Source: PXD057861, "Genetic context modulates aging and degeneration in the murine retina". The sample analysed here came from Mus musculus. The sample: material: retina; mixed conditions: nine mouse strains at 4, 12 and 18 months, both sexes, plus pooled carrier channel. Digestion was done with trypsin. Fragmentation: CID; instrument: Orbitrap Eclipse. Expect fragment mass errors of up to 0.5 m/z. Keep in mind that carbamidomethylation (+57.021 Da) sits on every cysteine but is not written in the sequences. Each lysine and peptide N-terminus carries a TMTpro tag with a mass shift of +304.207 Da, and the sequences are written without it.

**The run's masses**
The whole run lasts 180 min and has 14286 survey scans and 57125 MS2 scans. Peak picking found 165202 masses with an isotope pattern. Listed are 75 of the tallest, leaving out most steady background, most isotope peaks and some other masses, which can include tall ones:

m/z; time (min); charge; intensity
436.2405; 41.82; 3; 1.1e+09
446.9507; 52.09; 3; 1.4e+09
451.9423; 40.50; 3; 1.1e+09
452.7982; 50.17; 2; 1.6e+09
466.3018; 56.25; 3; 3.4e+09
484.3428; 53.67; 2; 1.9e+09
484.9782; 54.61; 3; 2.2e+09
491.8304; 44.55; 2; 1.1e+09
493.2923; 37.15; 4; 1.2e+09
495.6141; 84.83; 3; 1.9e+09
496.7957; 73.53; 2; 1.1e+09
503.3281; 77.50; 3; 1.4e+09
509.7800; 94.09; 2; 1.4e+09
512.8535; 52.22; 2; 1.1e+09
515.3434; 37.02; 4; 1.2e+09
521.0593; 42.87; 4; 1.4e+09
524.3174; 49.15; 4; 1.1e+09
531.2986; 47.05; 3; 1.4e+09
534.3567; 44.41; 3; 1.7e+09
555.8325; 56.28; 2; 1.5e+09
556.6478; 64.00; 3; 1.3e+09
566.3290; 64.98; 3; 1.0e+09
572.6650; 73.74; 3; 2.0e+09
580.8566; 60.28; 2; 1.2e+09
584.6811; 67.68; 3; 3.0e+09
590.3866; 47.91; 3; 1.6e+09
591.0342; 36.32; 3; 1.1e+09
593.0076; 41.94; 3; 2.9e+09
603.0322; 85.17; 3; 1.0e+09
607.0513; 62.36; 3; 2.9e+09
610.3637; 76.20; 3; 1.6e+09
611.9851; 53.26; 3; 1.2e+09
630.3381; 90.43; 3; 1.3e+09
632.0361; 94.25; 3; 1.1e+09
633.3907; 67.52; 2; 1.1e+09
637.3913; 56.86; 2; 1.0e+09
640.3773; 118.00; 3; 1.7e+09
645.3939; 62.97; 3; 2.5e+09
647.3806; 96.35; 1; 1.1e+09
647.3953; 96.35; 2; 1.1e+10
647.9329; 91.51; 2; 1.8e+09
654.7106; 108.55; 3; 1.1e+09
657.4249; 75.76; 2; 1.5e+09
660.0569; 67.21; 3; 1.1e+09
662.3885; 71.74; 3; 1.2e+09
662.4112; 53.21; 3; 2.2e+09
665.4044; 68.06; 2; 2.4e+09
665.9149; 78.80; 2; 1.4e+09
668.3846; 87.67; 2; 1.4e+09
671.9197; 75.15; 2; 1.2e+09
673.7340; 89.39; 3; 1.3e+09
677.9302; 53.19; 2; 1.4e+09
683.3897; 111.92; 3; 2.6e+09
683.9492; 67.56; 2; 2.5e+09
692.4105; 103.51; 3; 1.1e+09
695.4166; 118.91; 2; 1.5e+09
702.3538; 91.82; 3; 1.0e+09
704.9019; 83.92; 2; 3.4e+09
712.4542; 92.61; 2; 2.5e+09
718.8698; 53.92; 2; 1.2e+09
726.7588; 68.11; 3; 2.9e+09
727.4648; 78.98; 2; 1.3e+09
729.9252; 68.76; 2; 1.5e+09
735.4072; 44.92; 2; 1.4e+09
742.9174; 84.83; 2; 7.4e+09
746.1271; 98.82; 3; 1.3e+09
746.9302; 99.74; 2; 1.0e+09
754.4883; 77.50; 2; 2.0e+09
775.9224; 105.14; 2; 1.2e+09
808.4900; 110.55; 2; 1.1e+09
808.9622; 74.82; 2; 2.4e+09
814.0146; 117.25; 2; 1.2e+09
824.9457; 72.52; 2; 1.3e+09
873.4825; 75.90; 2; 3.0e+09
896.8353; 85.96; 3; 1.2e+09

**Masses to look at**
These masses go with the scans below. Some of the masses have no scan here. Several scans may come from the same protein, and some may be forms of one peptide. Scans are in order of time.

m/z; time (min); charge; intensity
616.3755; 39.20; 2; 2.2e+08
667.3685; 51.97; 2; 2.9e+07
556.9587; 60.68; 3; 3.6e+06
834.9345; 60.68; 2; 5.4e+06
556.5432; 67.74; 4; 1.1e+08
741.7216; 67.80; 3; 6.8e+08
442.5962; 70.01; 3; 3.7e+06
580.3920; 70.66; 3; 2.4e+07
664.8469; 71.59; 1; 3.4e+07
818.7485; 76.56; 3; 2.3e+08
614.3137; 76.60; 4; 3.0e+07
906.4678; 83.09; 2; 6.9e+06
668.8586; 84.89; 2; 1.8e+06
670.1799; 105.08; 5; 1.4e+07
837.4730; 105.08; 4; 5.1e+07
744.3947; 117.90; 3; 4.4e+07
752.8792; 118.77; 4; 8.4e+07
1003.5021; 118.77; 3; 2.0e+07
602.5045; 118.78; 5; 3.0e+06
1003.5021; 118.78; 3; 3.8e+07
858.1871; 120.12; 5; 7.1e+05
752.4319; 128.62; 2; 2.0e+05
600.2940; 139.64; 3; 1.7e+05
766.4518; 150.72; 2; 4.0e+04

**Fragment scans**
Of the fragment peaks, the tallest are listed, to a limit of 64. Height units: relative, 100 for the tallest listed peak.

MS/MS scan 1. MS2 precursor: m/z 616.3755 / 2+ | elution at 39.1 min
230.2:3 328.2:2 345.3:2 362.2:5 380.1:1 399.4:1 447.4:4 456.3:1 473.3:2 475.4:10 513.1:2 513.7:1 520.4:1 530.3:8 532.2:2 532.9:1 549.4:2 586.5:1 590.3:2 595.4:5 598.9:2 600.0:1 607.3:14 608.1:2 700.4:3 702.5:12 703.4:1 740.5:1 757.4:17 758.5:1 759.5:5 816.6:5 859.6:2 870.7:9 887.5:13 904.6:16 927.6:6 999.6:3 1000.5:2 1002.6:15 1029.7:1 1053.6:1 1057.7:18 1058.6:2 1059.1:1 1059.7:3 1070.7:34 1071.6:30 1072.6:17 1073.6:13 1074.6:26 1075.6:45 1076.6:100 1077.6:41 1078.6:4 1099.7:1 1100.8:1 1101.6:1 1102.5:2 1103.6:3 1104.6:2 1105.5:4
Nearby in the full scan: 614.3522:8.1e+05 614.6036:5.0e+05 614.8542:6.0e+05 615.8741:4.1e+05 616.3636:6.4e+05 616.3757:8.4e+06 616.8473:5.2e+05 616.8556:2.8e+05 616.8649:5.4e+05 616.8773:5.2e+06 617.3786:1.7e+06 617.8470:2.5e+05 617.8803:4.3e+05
Plausible peptides: {"VGAAVGGAGLR": "65%", "VAGAVGGAGLR": "15%"}
The peaks leave doubt about the order of one residue pair.
Protein: Synaptotagmin-5 (Syt5, Q9R0N5), if the peptide is right
Ions assigned, assuming the first: 345.3 y3; 473.3 y5; 530.3 y6; 700.4 y8; 702.5 b5; 759.5 b6; 816.6 b7; 887.5 b8; 1057.7 b10; 328.2 y3-17; 927.6 b9-17; 607.3 p-18(2+); 703.4 b5 iso1; 1058.6 b10 iso1

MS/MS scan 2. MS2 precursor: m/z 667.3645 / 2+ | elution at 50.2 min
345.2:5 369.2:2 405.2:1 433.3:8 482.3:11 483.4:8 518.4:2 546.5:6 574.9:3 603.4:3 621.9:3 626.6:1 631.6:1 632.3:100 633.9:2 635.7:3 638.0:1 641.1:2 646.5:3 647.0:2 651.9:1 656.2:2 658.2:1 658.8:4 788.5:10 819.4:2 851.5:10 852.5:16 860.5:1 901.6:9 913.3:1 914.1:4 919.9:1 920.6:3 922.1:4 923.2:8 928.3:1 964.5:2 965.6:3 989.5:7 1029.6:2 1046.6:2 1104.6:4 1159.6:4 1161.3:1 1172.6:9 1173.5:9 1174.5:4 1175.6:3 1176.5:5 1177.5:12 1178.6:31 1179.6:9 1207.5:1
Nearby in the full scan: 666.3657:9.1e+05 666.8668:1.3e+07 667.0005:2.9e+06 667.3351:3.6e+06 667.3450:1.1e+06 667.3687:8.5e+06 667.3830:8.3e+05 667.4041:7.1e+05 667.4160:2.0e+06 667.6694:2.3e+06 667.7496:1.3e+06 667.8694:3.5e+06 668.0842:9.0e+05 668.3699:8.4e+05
Plausible peptides: {"QIGPCEGIR": "90%"}
Protein: Glutamine synthetase (Glul, P15105)
Ions assigned: 345.2 y3; 788.5 y7; 901.6 y8; 433.3 b1; 546.5 b2; 603.4 b3; 860.5 b5; 989.5 b6; 1046.6 b7; 1159.6 b8

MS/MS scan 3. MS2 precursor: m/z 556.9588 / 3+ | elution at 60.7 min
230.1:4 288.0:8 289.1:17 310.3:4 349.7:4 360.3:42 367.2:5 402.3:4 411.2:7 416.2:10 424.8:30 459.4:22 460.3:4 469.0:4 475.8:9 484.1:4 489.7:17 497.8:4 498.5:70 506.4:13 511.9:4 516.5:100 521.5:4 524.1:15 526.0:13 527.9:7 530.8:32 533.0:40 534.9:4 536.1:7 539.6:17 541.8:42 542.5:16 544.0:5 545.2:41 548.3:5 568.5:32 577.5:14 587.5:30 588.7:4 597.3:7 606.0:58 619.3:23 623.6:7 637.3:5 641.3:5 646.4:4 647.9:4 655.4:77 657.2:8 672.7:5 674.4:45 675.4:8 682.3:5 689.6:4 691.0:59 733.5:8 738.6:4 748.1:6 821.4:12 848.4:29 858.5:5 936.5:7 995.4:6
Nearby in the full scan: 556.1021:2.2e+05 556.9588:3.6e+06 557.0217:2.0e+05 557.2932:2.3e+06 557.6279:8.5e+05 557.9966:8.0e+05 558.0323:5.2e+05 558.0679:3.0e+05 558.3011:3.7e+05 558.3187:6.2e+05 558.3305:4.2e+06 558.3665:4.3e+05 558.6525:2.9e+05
Plausible peptides: {"SNINDFSAGVANR": "99%"}
Protein: Glutamine synthetase (Glul, P15105)
Ions assigned: 289.1 y2; 360.3 y3; 459.4 y4; 516.5 y5; 587.5 y6; 674.4 y7; 821.4 y8; 936.5 y9; 469.0 y9(2+); 526.0 y10(2+); 506.4 b2; 619.3 b3; 733.5 b4; 848.4 b5; 424.8 b5(2+); 995.4 b6; 498.5 b6(2+); 541.8 b7(2+); 577.5 b8(2+); 606.0 b9(2+); 655.4 b10(2+); 691.0 b11(2+); 748.1 b12(2+); 533.0 b7-18(2+); 568.5 b8-18(2+); 460.3 y4 iso1; 675.4 y7 iso1

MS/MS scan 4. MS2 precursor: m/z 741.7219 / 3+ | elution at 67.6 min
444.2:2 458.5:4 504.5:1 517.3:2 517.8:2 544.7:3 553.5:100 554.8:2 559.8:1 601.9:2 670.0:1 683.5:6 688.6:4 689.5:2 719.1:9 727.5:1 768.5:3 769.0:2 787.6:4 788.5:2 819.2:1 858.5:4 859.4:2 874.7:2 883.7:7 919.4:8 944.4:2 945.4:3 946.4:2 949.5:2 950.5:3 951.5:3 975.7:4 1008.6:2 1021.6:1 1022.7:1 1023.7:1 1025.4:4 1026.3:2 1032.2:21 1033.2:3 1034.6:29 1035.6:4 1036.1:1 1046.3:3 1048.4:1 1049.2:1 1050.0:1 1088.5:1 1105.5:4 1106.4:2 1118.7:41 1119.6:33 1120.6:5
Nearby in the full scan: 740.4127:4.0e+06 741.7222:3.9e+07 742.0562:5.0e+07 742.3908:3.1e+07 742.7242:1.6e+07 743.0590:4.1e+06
Plausible peptides: {"RPSANCDPYAVTEAIVR": "99%"}
Protein: Glutamine synthetase (Glul, P15105)
Ions assigned: 458.5 y4; 787.6 y7; 858.5 y8; 1118.7 y10; 1105.5 b7; 553.5 b7(2+); 683.5 b9(2+); 719.1 b10(2+); 768.5 b11(2+); 883.7 b13(2+); 975.7 b15(2+); 1025.4 b16(2+); 788.5 y7 iso1; 859.4 y8 iso1; 1106.4 b7 iso1; 1119.6 y10 iso1

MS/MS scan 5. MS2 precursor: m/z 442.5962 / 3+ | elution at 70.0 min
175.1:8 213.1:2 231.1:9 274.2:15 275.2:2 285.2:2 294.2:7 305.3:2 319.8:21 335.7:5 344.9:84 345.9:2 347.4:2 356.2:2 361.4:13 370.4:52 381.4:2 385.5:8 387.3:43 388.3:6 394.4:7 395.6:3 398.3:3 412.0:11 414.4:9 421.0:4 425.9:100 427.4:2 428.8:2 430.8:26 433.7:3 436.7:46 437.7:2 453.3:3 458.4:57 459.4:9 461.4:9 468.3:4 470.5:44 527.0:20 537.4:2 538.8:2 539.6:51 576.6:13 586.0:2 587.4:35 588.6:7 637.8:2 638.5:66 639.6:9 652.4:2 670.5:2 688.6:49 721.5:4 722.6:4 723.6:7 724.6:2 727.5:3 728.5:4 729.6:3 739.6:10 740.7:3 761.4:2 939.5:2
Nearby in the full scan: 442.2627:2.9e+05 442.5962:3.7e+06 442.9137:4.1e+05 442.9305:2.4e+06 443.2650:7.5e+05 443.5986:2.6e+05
Relative to scan 4, the neutral mass is about 897.38 Da lighter. The peaks in common include that scan's y4. Moved by the same mass, divided by the ion's charge: scan 4's b11(2+) to 319.8 (b3(2+) here), b15(2+) to 527.0 (b7(2+) here), b16(2+) to 576.6 (b8(2+) here).
Plausible peptides: {"YAVTEAIVR": "99%"}
Protein: Glutamine synthetase (Glul, P15105)
Ions assigned: 175.1 y1; 274.2 y2; 387.3 y3; 458.4 y4; 587.4 y5; 294.2 y5(2+); 688.6 y6; 344.9 y6(2+); 394.4 y7(2+); 468.3 b1; 638.5 b3; 319.8 b3(2+); 739.6 b4; 370.4 b4(2+); 939.5 b6; 470.5 b6(2+); 527.0 b7(2+); 576.6 b8(2+); 670.5 y6-18; 721.5 b4-18; 361.4 b4-18(2+); 425.9 b5-18(2+); 461.4 b6-18(2+); 436.7 p-18(3+); 388.3 y3 iso1; 459.4 y4 iso1; 588.6 y5 iso1; 639.6 b3 iso1; 740.7 b4 iso1

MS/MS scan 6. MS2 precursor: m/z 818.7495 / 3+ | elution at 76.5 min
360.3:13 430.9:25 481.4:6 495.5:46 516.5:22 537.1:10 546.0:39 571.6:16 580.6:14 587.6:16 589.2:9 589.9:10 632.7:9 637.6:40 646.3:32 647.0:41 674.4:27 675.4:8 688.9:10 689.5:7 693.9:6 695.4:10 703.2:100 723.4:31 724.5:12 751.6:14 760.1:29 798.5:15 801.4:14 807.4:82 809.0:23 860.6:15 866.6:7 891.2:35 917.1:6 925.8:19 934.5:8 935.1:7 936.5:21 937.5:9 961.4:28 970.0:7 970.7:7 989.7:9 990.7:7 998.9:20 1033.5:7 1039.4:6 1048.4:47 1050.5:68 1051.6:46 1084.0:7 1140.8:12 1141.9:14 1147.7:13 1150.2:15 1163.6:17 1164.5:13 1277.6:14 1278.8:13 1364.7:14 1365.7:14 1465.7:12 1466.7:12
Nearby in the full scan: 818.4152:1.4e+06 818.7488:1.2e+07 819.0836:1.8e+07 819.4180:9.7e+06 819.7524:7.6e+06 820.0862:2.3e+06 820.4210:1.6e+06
Compared with scan 3, this peptide measures about 785.37 Da heavier. Shared peaks include that scan's y3, y7 and y9. Shifted by that mass, divided by the ion's charge: scan 3's b6(2+) to 891.2 (b13(2+) here), b7(2+) to 934.5 (b14(2+) here), b8(2+) to 970.0 (b15(2+) here), b9(2+) to 998.9 (b16(2+) here), b10(2+) to 1048.4 (b17(2+) here).
Plausible peptides: {"LTGFHETSNINDFSAGVANR": "99%"}
Protein: Glutamine synthetase (Glul, P15105)
Ions assigned: 360.3 y3; 674.4 y7; 936.5 y9; 1050.5 y10; 1163.6 y11; 1277.6 y12; 1364.7 y13; 1465.7 y14; 866.6 y16(2+); 723.4 b4; 860.6 b5; 430.9 b5(2+); 495.5 b6(2+); 546.0 b7(2+); 703.2 b10(2+); 760.1 b11(2+); 891.2 b13(2+); 934.5 b14(2+); 970.0 b15(2+); 998.9 b16(2+); 1048.4 b17(2+); 1084.0 b18(2+); 1140.8 b19(2+); 1033.5 y10-17; 693.9 b10-18(2+); 646.3 y18(3+) or b9(2+); 989.7 b6 or b16-18(2+); 675.4 y7 iso1; 724.5 b4 iso1; 937.5 y9 iso1; 1051.6 y10 iso1; 1164.5 y11 iso1; 1278.8 y12 iso1; 1365.7 y13 iso1; 1466.7 y14 iso1

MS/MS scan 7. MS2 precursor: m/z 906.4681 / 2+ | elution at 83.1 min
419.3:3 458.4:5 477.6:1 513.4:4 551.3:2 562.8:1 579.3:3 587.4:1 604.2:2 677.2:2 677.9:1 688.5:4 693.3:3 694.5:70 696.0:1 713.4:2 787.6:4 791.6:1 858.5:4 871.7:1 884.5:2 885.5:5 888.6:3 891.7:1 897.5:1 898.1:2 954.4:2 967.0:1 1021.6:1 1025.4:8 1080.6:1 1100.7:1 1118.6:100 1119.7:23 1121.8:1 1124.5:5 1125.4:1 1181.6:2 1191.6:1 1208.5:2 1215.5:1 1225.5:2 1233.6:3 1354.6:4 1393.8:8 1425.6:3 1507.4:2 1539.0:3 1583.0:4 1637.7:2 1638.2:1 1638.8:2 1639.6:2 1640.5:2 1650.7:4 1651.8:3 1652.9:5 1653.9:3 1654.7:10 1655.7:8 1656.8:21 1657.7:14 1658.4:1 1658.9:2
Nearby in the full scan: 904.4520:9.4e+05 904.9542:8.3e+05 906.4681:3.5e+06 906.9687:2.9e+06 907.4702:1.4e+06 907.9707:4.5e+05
Compared with scan 4, this peptide measures about 411.22 Da lighter. Recurring here: that scan's y4, y7, y8 and y10. Moved by the same mass: that scan's b7 to 694.5 (b3 here).
Plausible peptides: {"NCDPYAVTEAIVR": "99%"}
Protein: Glutamine synthetase (Glul, P15105)
Ions assigned: 458.4 y4; 688.5 y6; 787.6 y7; 858.5 y8; 1118.6 y10; 1233.6 y11; 1393.8 y12; 419.3 b1; 579.3 b2; 694.5 b3; 954.4 b5; 1025.4 b6; 1124.5 b7; 1354.6 b9; 1425.6 b10; 1539.0 b11; 1637.7 b12; 677.2 b3-17; 1208.5 b8-17; 1119.7 y10 iso1; 1125.4 b7 iso1

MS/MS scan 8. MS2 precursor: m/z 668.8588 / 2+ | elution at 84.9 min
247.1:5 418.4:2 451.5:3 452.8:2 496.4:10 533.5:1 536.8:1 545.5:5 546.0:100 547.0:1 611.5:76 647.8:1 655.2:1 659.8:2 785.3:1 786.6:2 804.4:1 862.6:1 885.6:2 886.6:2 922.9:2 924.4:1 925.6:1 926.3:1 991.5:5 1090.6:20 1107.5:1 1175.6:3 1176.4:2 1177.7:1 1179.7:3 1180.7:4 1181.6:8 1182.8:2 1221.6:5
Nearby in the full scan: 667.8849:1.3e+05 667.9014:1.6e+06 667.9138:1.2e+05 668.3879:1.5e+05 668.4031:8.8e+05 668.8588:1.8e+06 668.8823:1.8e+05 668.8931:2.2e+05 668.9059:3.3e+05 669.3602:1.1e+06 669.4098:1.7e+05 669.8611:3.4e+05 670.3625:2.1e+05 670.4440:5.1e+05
Plausible peptides: {"ITGTNAEVMP": "99%"}
Protein: Glutamine synthetase (Glul, P15105)
Ions assigned: 247.1 y2; 418.4 b1; 991.5 b7; 496.4 b7(2+); 1090.6 b8; 1221.6 b9

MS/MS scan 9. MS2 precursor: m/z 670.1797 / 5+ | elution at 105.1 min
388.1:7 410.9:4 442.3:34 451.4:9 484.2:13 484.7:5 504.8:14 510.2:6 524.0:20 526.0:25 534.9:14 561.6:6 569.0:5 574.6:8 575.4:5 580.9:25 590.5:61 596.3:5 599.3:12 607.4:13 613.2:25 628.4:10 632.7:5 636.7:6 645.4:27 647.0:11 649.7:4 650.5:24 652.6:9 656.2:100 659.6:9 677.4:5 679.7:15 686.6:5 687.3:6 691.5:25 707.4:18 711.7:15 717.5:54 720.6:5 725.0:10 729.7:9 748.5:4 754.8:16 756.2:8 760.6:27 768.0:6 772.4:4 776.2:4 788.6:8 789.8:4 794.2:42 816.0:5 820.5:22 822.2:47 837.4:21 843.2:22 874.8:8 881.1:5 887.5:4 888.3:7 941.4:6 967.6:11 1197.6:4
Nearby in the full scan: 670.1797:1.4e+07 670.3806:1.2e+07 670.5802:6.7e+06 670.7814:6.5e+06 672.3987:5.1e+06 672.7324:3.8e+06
Plausible peptides: {"CLELFTELAEDKENYKK": "99%"}
Protein: Heat shock protein HSP 90-alpha (Hsp90aa1, P07901)
Ions assigned: 451.4 y1; 442.3 y2(2+); 524.0 y3(2+); 580.9 y4(2+); 645.4 y5(2+); 717.5 y10(3+); 760.6 y11(3+); 794.2 y12(3+); 707.4 b3; 820.5 b4; 967.6 b5; 1197.6 b7; 691.5 b9(2+); 647.0 b8-18(2+); 656.2 b8(2+) or y8(3+)

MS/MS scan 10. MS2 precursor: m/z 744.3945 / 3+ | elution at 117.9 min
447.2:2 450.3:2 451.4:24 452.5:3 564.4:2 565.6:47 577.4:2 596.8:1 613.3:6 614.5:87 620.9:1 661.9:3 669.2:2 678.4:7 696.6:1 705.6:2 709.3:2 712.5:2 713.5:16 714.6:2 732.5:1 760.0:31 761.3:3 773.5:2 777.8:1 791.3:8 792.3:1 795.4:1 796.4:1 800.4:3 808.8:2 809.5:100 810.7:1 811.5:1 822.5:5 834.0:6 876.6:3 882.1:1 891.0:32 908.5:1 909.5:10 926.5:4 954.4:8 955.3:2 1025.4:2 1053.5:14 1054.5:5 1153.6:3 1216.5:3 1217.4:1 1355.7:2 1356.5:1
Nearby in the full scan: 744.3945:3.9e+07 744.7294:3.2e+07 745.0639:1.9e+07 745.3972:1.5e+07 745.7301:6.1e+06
Plausible peptides: {"FIPCSPFSDYVYK": "99%"}
Protein: Dihydropyrimidinase-related protein 3 (Dpysl3, Q62188)
Ions assigned: 451.4 y1; 614.5 y2; 713.5 y3; 876.6 y4; 613.3 y7(2+); 661.9 y8(2+); 834.0 y11(2+); 565.6 b2; 822.5 b4; 909.5 b5; 1153.6 b7; 1355.7 b9; 678.4 b9(2+); 760.0 b10(2+); 809.5 b11(2+); 800.4 b11-18(2+); 714.6 y3 iso1

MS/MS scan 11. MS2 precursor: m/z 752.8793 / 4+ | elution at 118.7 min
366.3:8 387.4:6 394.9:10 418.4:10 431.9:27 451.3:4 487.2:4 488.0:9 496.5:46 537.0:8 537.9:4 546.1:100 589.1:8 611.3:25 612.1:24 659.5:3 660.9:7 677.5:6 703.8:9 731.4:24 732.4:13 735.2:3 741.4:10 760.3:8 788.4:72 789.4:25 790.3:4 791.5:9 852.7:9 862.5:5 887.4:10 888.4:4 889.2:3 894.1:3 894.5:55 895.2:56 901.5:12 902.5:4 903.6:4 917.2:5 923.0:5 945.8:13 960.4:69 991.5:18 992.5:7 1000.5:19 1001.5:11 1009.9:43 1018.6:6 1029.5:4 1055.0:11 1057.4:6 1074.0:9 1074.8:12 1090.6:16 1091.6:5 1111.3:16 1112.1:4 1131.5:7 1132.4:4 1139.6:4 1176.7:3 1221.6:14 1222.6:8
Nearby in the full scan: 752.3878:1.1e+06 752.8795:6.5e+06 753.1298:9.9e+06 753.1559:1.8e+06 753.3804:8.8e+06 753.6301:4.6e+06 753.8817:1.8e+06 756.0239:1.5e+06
Against scan 8, the neutral mass is about 1671.79 Da heavier. Recurring here: scan 8's b1, b7, b7(2+), b8 and b9.
Plausible peptides: {"ITGTNAEVMPAQWEFQIGPCEGIR": "99%"}
Protein: Glutamine synthetase (Glul, P15105)
Ions assigned: 731.4 y6; 366.3 y6(2+); 788.4 y7; 394.9 y7(2+); 901.5 y8; 451.3 y8(2+); 1029.5 y9; 1176.7 y10; 589.1 y10(2+); 894.5 y15(2+); 960.4 y16(2+); 1009.9 y17(2+); 1074.0 y18(2+); 418.4 b1; 677.5 b4; 791.5 b5; 862.5 b6; 431.9 b6(2+); 991.5 b7; 496.5 b7(2+); 1090.6 b8; 546.1 b8(2+); 1221.6 b9; 611.3 b9(2+); 852.7 b13(2+); 917.2 b14(2+); 1055.0 b16(2+); 1111.3 b17(2+); 1139.6 b18(2+); 1000.5 y17-18(2+); 732.4 y6 iso1; 789.4 y7 iso1; 902.5 y8 iso1; 992.5 b7 iso1; 1091.6 b8 iso1; 1222.6 b9 iso1

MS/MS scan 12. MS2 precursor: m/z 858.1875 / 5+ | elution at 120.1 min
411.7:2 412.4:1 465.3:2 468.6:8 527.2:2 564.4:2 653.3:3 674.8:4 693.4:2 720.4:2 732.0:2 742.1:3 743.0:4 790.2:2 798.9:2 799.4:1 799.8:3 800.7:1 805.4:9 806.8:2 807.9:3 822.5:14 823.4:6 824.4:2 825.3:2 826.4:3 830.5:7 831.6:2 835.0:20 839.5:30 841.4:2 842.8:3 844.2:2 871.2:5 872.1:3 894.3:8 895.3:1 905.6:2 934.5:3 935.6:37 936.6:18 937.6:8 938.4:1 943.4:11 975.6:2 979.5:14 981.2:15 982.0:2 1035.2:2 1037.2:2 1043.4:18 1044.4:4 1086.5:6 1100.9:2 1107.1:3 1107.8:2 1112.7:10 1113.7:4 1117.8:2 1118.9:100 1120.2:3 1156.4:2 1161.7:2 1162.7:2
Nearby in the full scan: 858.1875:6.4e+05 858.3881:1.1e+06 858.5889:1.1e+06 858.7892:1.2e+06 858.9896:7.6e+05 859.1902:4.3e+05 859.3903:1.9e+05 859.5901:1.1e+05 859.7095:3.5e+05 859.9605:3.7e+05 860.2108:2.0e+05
Plausible peptides: {"CVEELPEWNFDGSSTFQSEGSNSDM(ox)YLHPVAMFR": "85%"}
Protein: Glutamine synthetase (Glul, P15105)
Ions assigned: 720.4 y6; 742.1 y12(2+); 798.9 y13(2+); 1043.4 y18(2+); 981.2 y26(3+); 822.5 b4; 1161.7 b7; 839.5 y7-18; 805.4 b4-17 or b10(2+); 935.6 b5 or y16(2+); 823.4 b4 iso1

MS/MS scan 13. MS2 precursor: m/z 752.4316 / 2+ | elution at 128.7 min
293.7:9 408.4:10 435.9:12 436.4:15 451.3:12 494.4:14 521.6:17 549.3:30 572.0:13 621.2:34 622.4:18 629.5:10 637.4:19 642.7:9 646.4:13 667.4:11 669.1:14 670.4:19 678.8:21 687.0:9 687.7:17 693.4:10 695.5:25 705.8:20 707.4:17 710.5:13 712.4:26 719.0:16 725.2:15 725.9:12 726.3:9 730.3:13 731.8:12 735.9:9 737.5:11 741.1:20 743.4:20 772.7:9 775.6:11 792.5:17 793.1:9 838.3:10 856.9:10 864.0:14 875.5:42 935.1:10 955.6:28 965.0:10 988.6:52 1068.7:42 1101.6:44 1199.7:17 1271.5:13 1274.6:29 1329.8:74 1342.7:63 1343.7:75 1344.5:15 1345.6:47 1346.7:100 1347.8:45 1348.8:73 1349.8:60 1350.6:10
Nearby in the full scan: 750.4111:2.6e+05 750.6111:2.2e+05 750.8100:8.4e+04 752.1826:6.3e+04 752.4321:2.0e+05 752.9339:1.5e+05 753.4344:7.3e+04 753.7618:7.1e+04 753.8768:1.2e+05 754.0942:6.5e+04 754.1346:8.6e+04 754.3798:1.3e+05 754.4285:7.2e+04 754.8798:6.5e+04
Plausible peptides: {"MIYYLLLDR": "99%"}
Protein: Serine/threonine-protein kinase BRSK1 (Brsk1, Q5RJI5)
Ions assigned: 629.5 y5; 792.5 y6; 955.6 y7; 1068.7 y8; 436.4 b1; 549.3 b2; 712.4 b3; 875.5 b4; 988.6 b5; 1101.6 b6; 1329.8 b8; 408.4 a1; 743.4 p-18(2+)

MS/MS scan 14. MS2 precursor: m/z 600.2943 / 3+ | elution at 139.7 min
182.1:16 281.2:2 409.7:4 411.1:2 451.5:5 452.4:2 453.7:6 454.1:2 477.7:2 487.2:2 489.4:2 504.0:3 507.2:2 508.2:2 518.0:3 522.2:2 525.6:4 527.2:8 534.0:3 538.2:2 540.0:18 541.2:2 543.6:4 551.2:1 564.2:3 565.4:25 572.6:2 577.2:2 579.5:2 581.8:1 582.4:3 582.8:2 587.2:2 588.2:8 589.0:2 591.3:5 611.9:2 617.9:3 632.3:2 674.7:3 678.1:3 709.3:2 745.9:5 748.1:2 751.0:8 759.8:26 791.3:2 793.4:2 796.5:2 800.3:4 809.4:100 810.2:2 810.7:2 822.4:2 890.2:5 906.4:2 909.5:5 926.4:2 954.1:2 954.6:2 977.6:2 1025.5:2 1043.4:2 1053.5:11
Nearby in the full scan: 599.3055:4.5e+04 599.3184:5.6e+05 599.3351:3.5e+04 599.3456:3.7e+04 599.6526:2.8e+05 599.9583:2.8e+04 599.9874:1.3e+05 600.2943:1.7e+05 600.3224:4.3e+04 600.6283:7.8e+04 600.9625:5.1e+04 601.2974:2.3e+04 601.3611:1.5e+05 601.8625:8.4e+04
Against scan 10, this peptide measures about 432.30 Da lighter. Shared peaks include that scan's b2, b4, b5, b10(2+) and b11(2+). Moved by the same mass: that scan's y2 to 182.1 (y1 here).
Plausible peptides: {"FIPCSPFSDYVY": "90%"}
Protein: Dihydropyrimidinase-related protein 3 (Dpysl3, Q62188)
Ions assigned: 182.1 y1; 890.2 y7; 565.4 b2; 822.4 b4; 909.5 b5; 504.0 b6(2+); 759.8 b10(2+); 809.4 b11(2+); 751.0 b10-18(2+)

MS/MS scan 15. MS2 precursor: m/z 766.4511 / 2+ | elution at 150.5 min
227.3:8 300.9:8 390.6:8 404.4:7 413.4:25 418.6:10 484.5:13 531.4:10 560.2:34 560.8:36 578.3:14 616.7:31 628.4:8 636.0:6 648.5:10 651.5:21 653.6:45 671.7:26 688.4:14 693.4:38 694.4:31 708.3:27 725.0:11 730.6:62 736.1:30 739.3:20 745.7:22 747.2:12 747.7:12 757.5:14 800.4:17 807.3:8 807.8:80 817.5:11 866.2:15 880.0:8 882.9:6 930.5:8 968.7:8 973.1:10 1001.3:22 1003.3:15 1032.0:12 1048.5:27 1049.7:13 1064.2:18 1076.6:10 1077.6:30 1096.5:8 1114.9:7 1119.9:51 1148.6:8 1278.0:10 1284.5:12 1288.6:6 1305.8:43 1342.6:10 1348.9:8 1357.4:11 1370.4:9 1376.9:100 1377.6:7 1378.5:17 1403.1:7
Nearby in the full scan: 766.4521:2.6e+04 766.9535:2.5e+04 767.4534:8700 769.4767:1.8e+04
Plausible peptides: {"ILYLIQAWAH": "99%"}
Protein: Hepatocyte growth factor-regulated tyrosine kinase substrate (Hgs, Q99LI8)
Ions assigned: 227.3 y2; 413.4 y3; 1114.9 y9; 418.6 b1; 531.4 b2; 807.8 b4; 1048.5 b6; 1119.9 b7; 1305.8 b8; 1376.9 b9; 708.3 y6-17; 1096.5 y9-18; 1288.6 b8-17; 757.5 p-18(2+); 1049.7 b6 iso1

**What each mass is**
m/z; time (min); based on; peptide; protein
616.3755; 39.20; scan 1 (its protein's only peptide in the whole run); VGAAVGGAGLR (uncertain); Syt5, if the peptide is right (rests on one peptide)
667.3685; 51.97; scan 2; QIGPCEGIR; Glul
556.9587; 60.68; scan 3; SNINDFSAGVANR; Glul
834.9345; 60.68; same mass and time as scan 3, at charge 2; SNINDFSAGVANR; Glul
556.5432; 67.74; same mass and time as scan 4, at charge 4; RPSANCDPYAVTEAIVR; Glul
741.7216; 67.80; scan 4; RPSANCDPYAVTEAIVR; Glul
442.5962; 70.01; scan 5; YAVTEAIVR; Glul
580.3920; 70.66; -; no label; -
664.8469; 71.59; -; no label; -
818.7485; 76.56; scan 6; LTGFHETSNINDFSAGVANR; Glul
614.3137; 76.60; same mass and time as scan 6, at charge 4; LTGFHETSNINDFSAGVANR; Glul
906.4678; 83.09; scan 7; NCDPYAVTEAIVR; Glul
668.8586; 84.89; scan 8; ITGTNAEVMP; Glul
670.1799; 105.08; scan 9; CLELFTELAEDKENYKK; Hsp90aa1
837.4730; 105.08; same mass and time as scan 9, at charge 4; CLELFTELAEDKENYKK; Hsp90aa1
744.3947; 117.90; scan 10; FIPCSPFSDYVYK; Dpysl3
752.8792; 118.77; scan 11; ITGTNAEVMPAQWEFQIGPCEGIR; Glul
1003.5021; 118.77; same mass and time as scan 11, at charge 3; ITGTNAEVMPAQWEFQIGPCEGIR; Glul
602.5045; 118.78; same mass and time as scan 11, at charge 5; ITGTNAEVMPAQWEFQIGPCEGIR; Glul
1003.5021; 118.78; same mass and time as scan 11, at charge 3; ITGTNAEVMPAQWEFQIGPCEGIR; Glul
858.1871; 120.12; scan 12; CVEELPEWNFDGSSTFQSEGSNSDM(ox)YLHPVAMFR; Glul
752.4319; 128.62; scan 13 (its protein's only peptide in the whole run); MIYYLLLDR; Brsk1 (rests on one peptide)
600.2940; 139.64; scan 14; FIPCSPFSDYVY; Dpysl3
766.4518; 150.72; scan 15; ILYLIQAWAH; Hgs

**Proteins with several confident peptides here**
- Scans 2, 3, 4, 5, 6, 7, 8, 11 and 12: 9 peptides of Glutamine synthetase (Glul, P15105). These scans cover residues 53-86, 190-213, 300-319 and 341-357 of its 373 residues.
- Scans 10 and 14: 2 peptides of Dihydropyrimidinase-related protein 3 (Dpysl3, Q62188). These scans cover residues 468-480 of its 570 residues.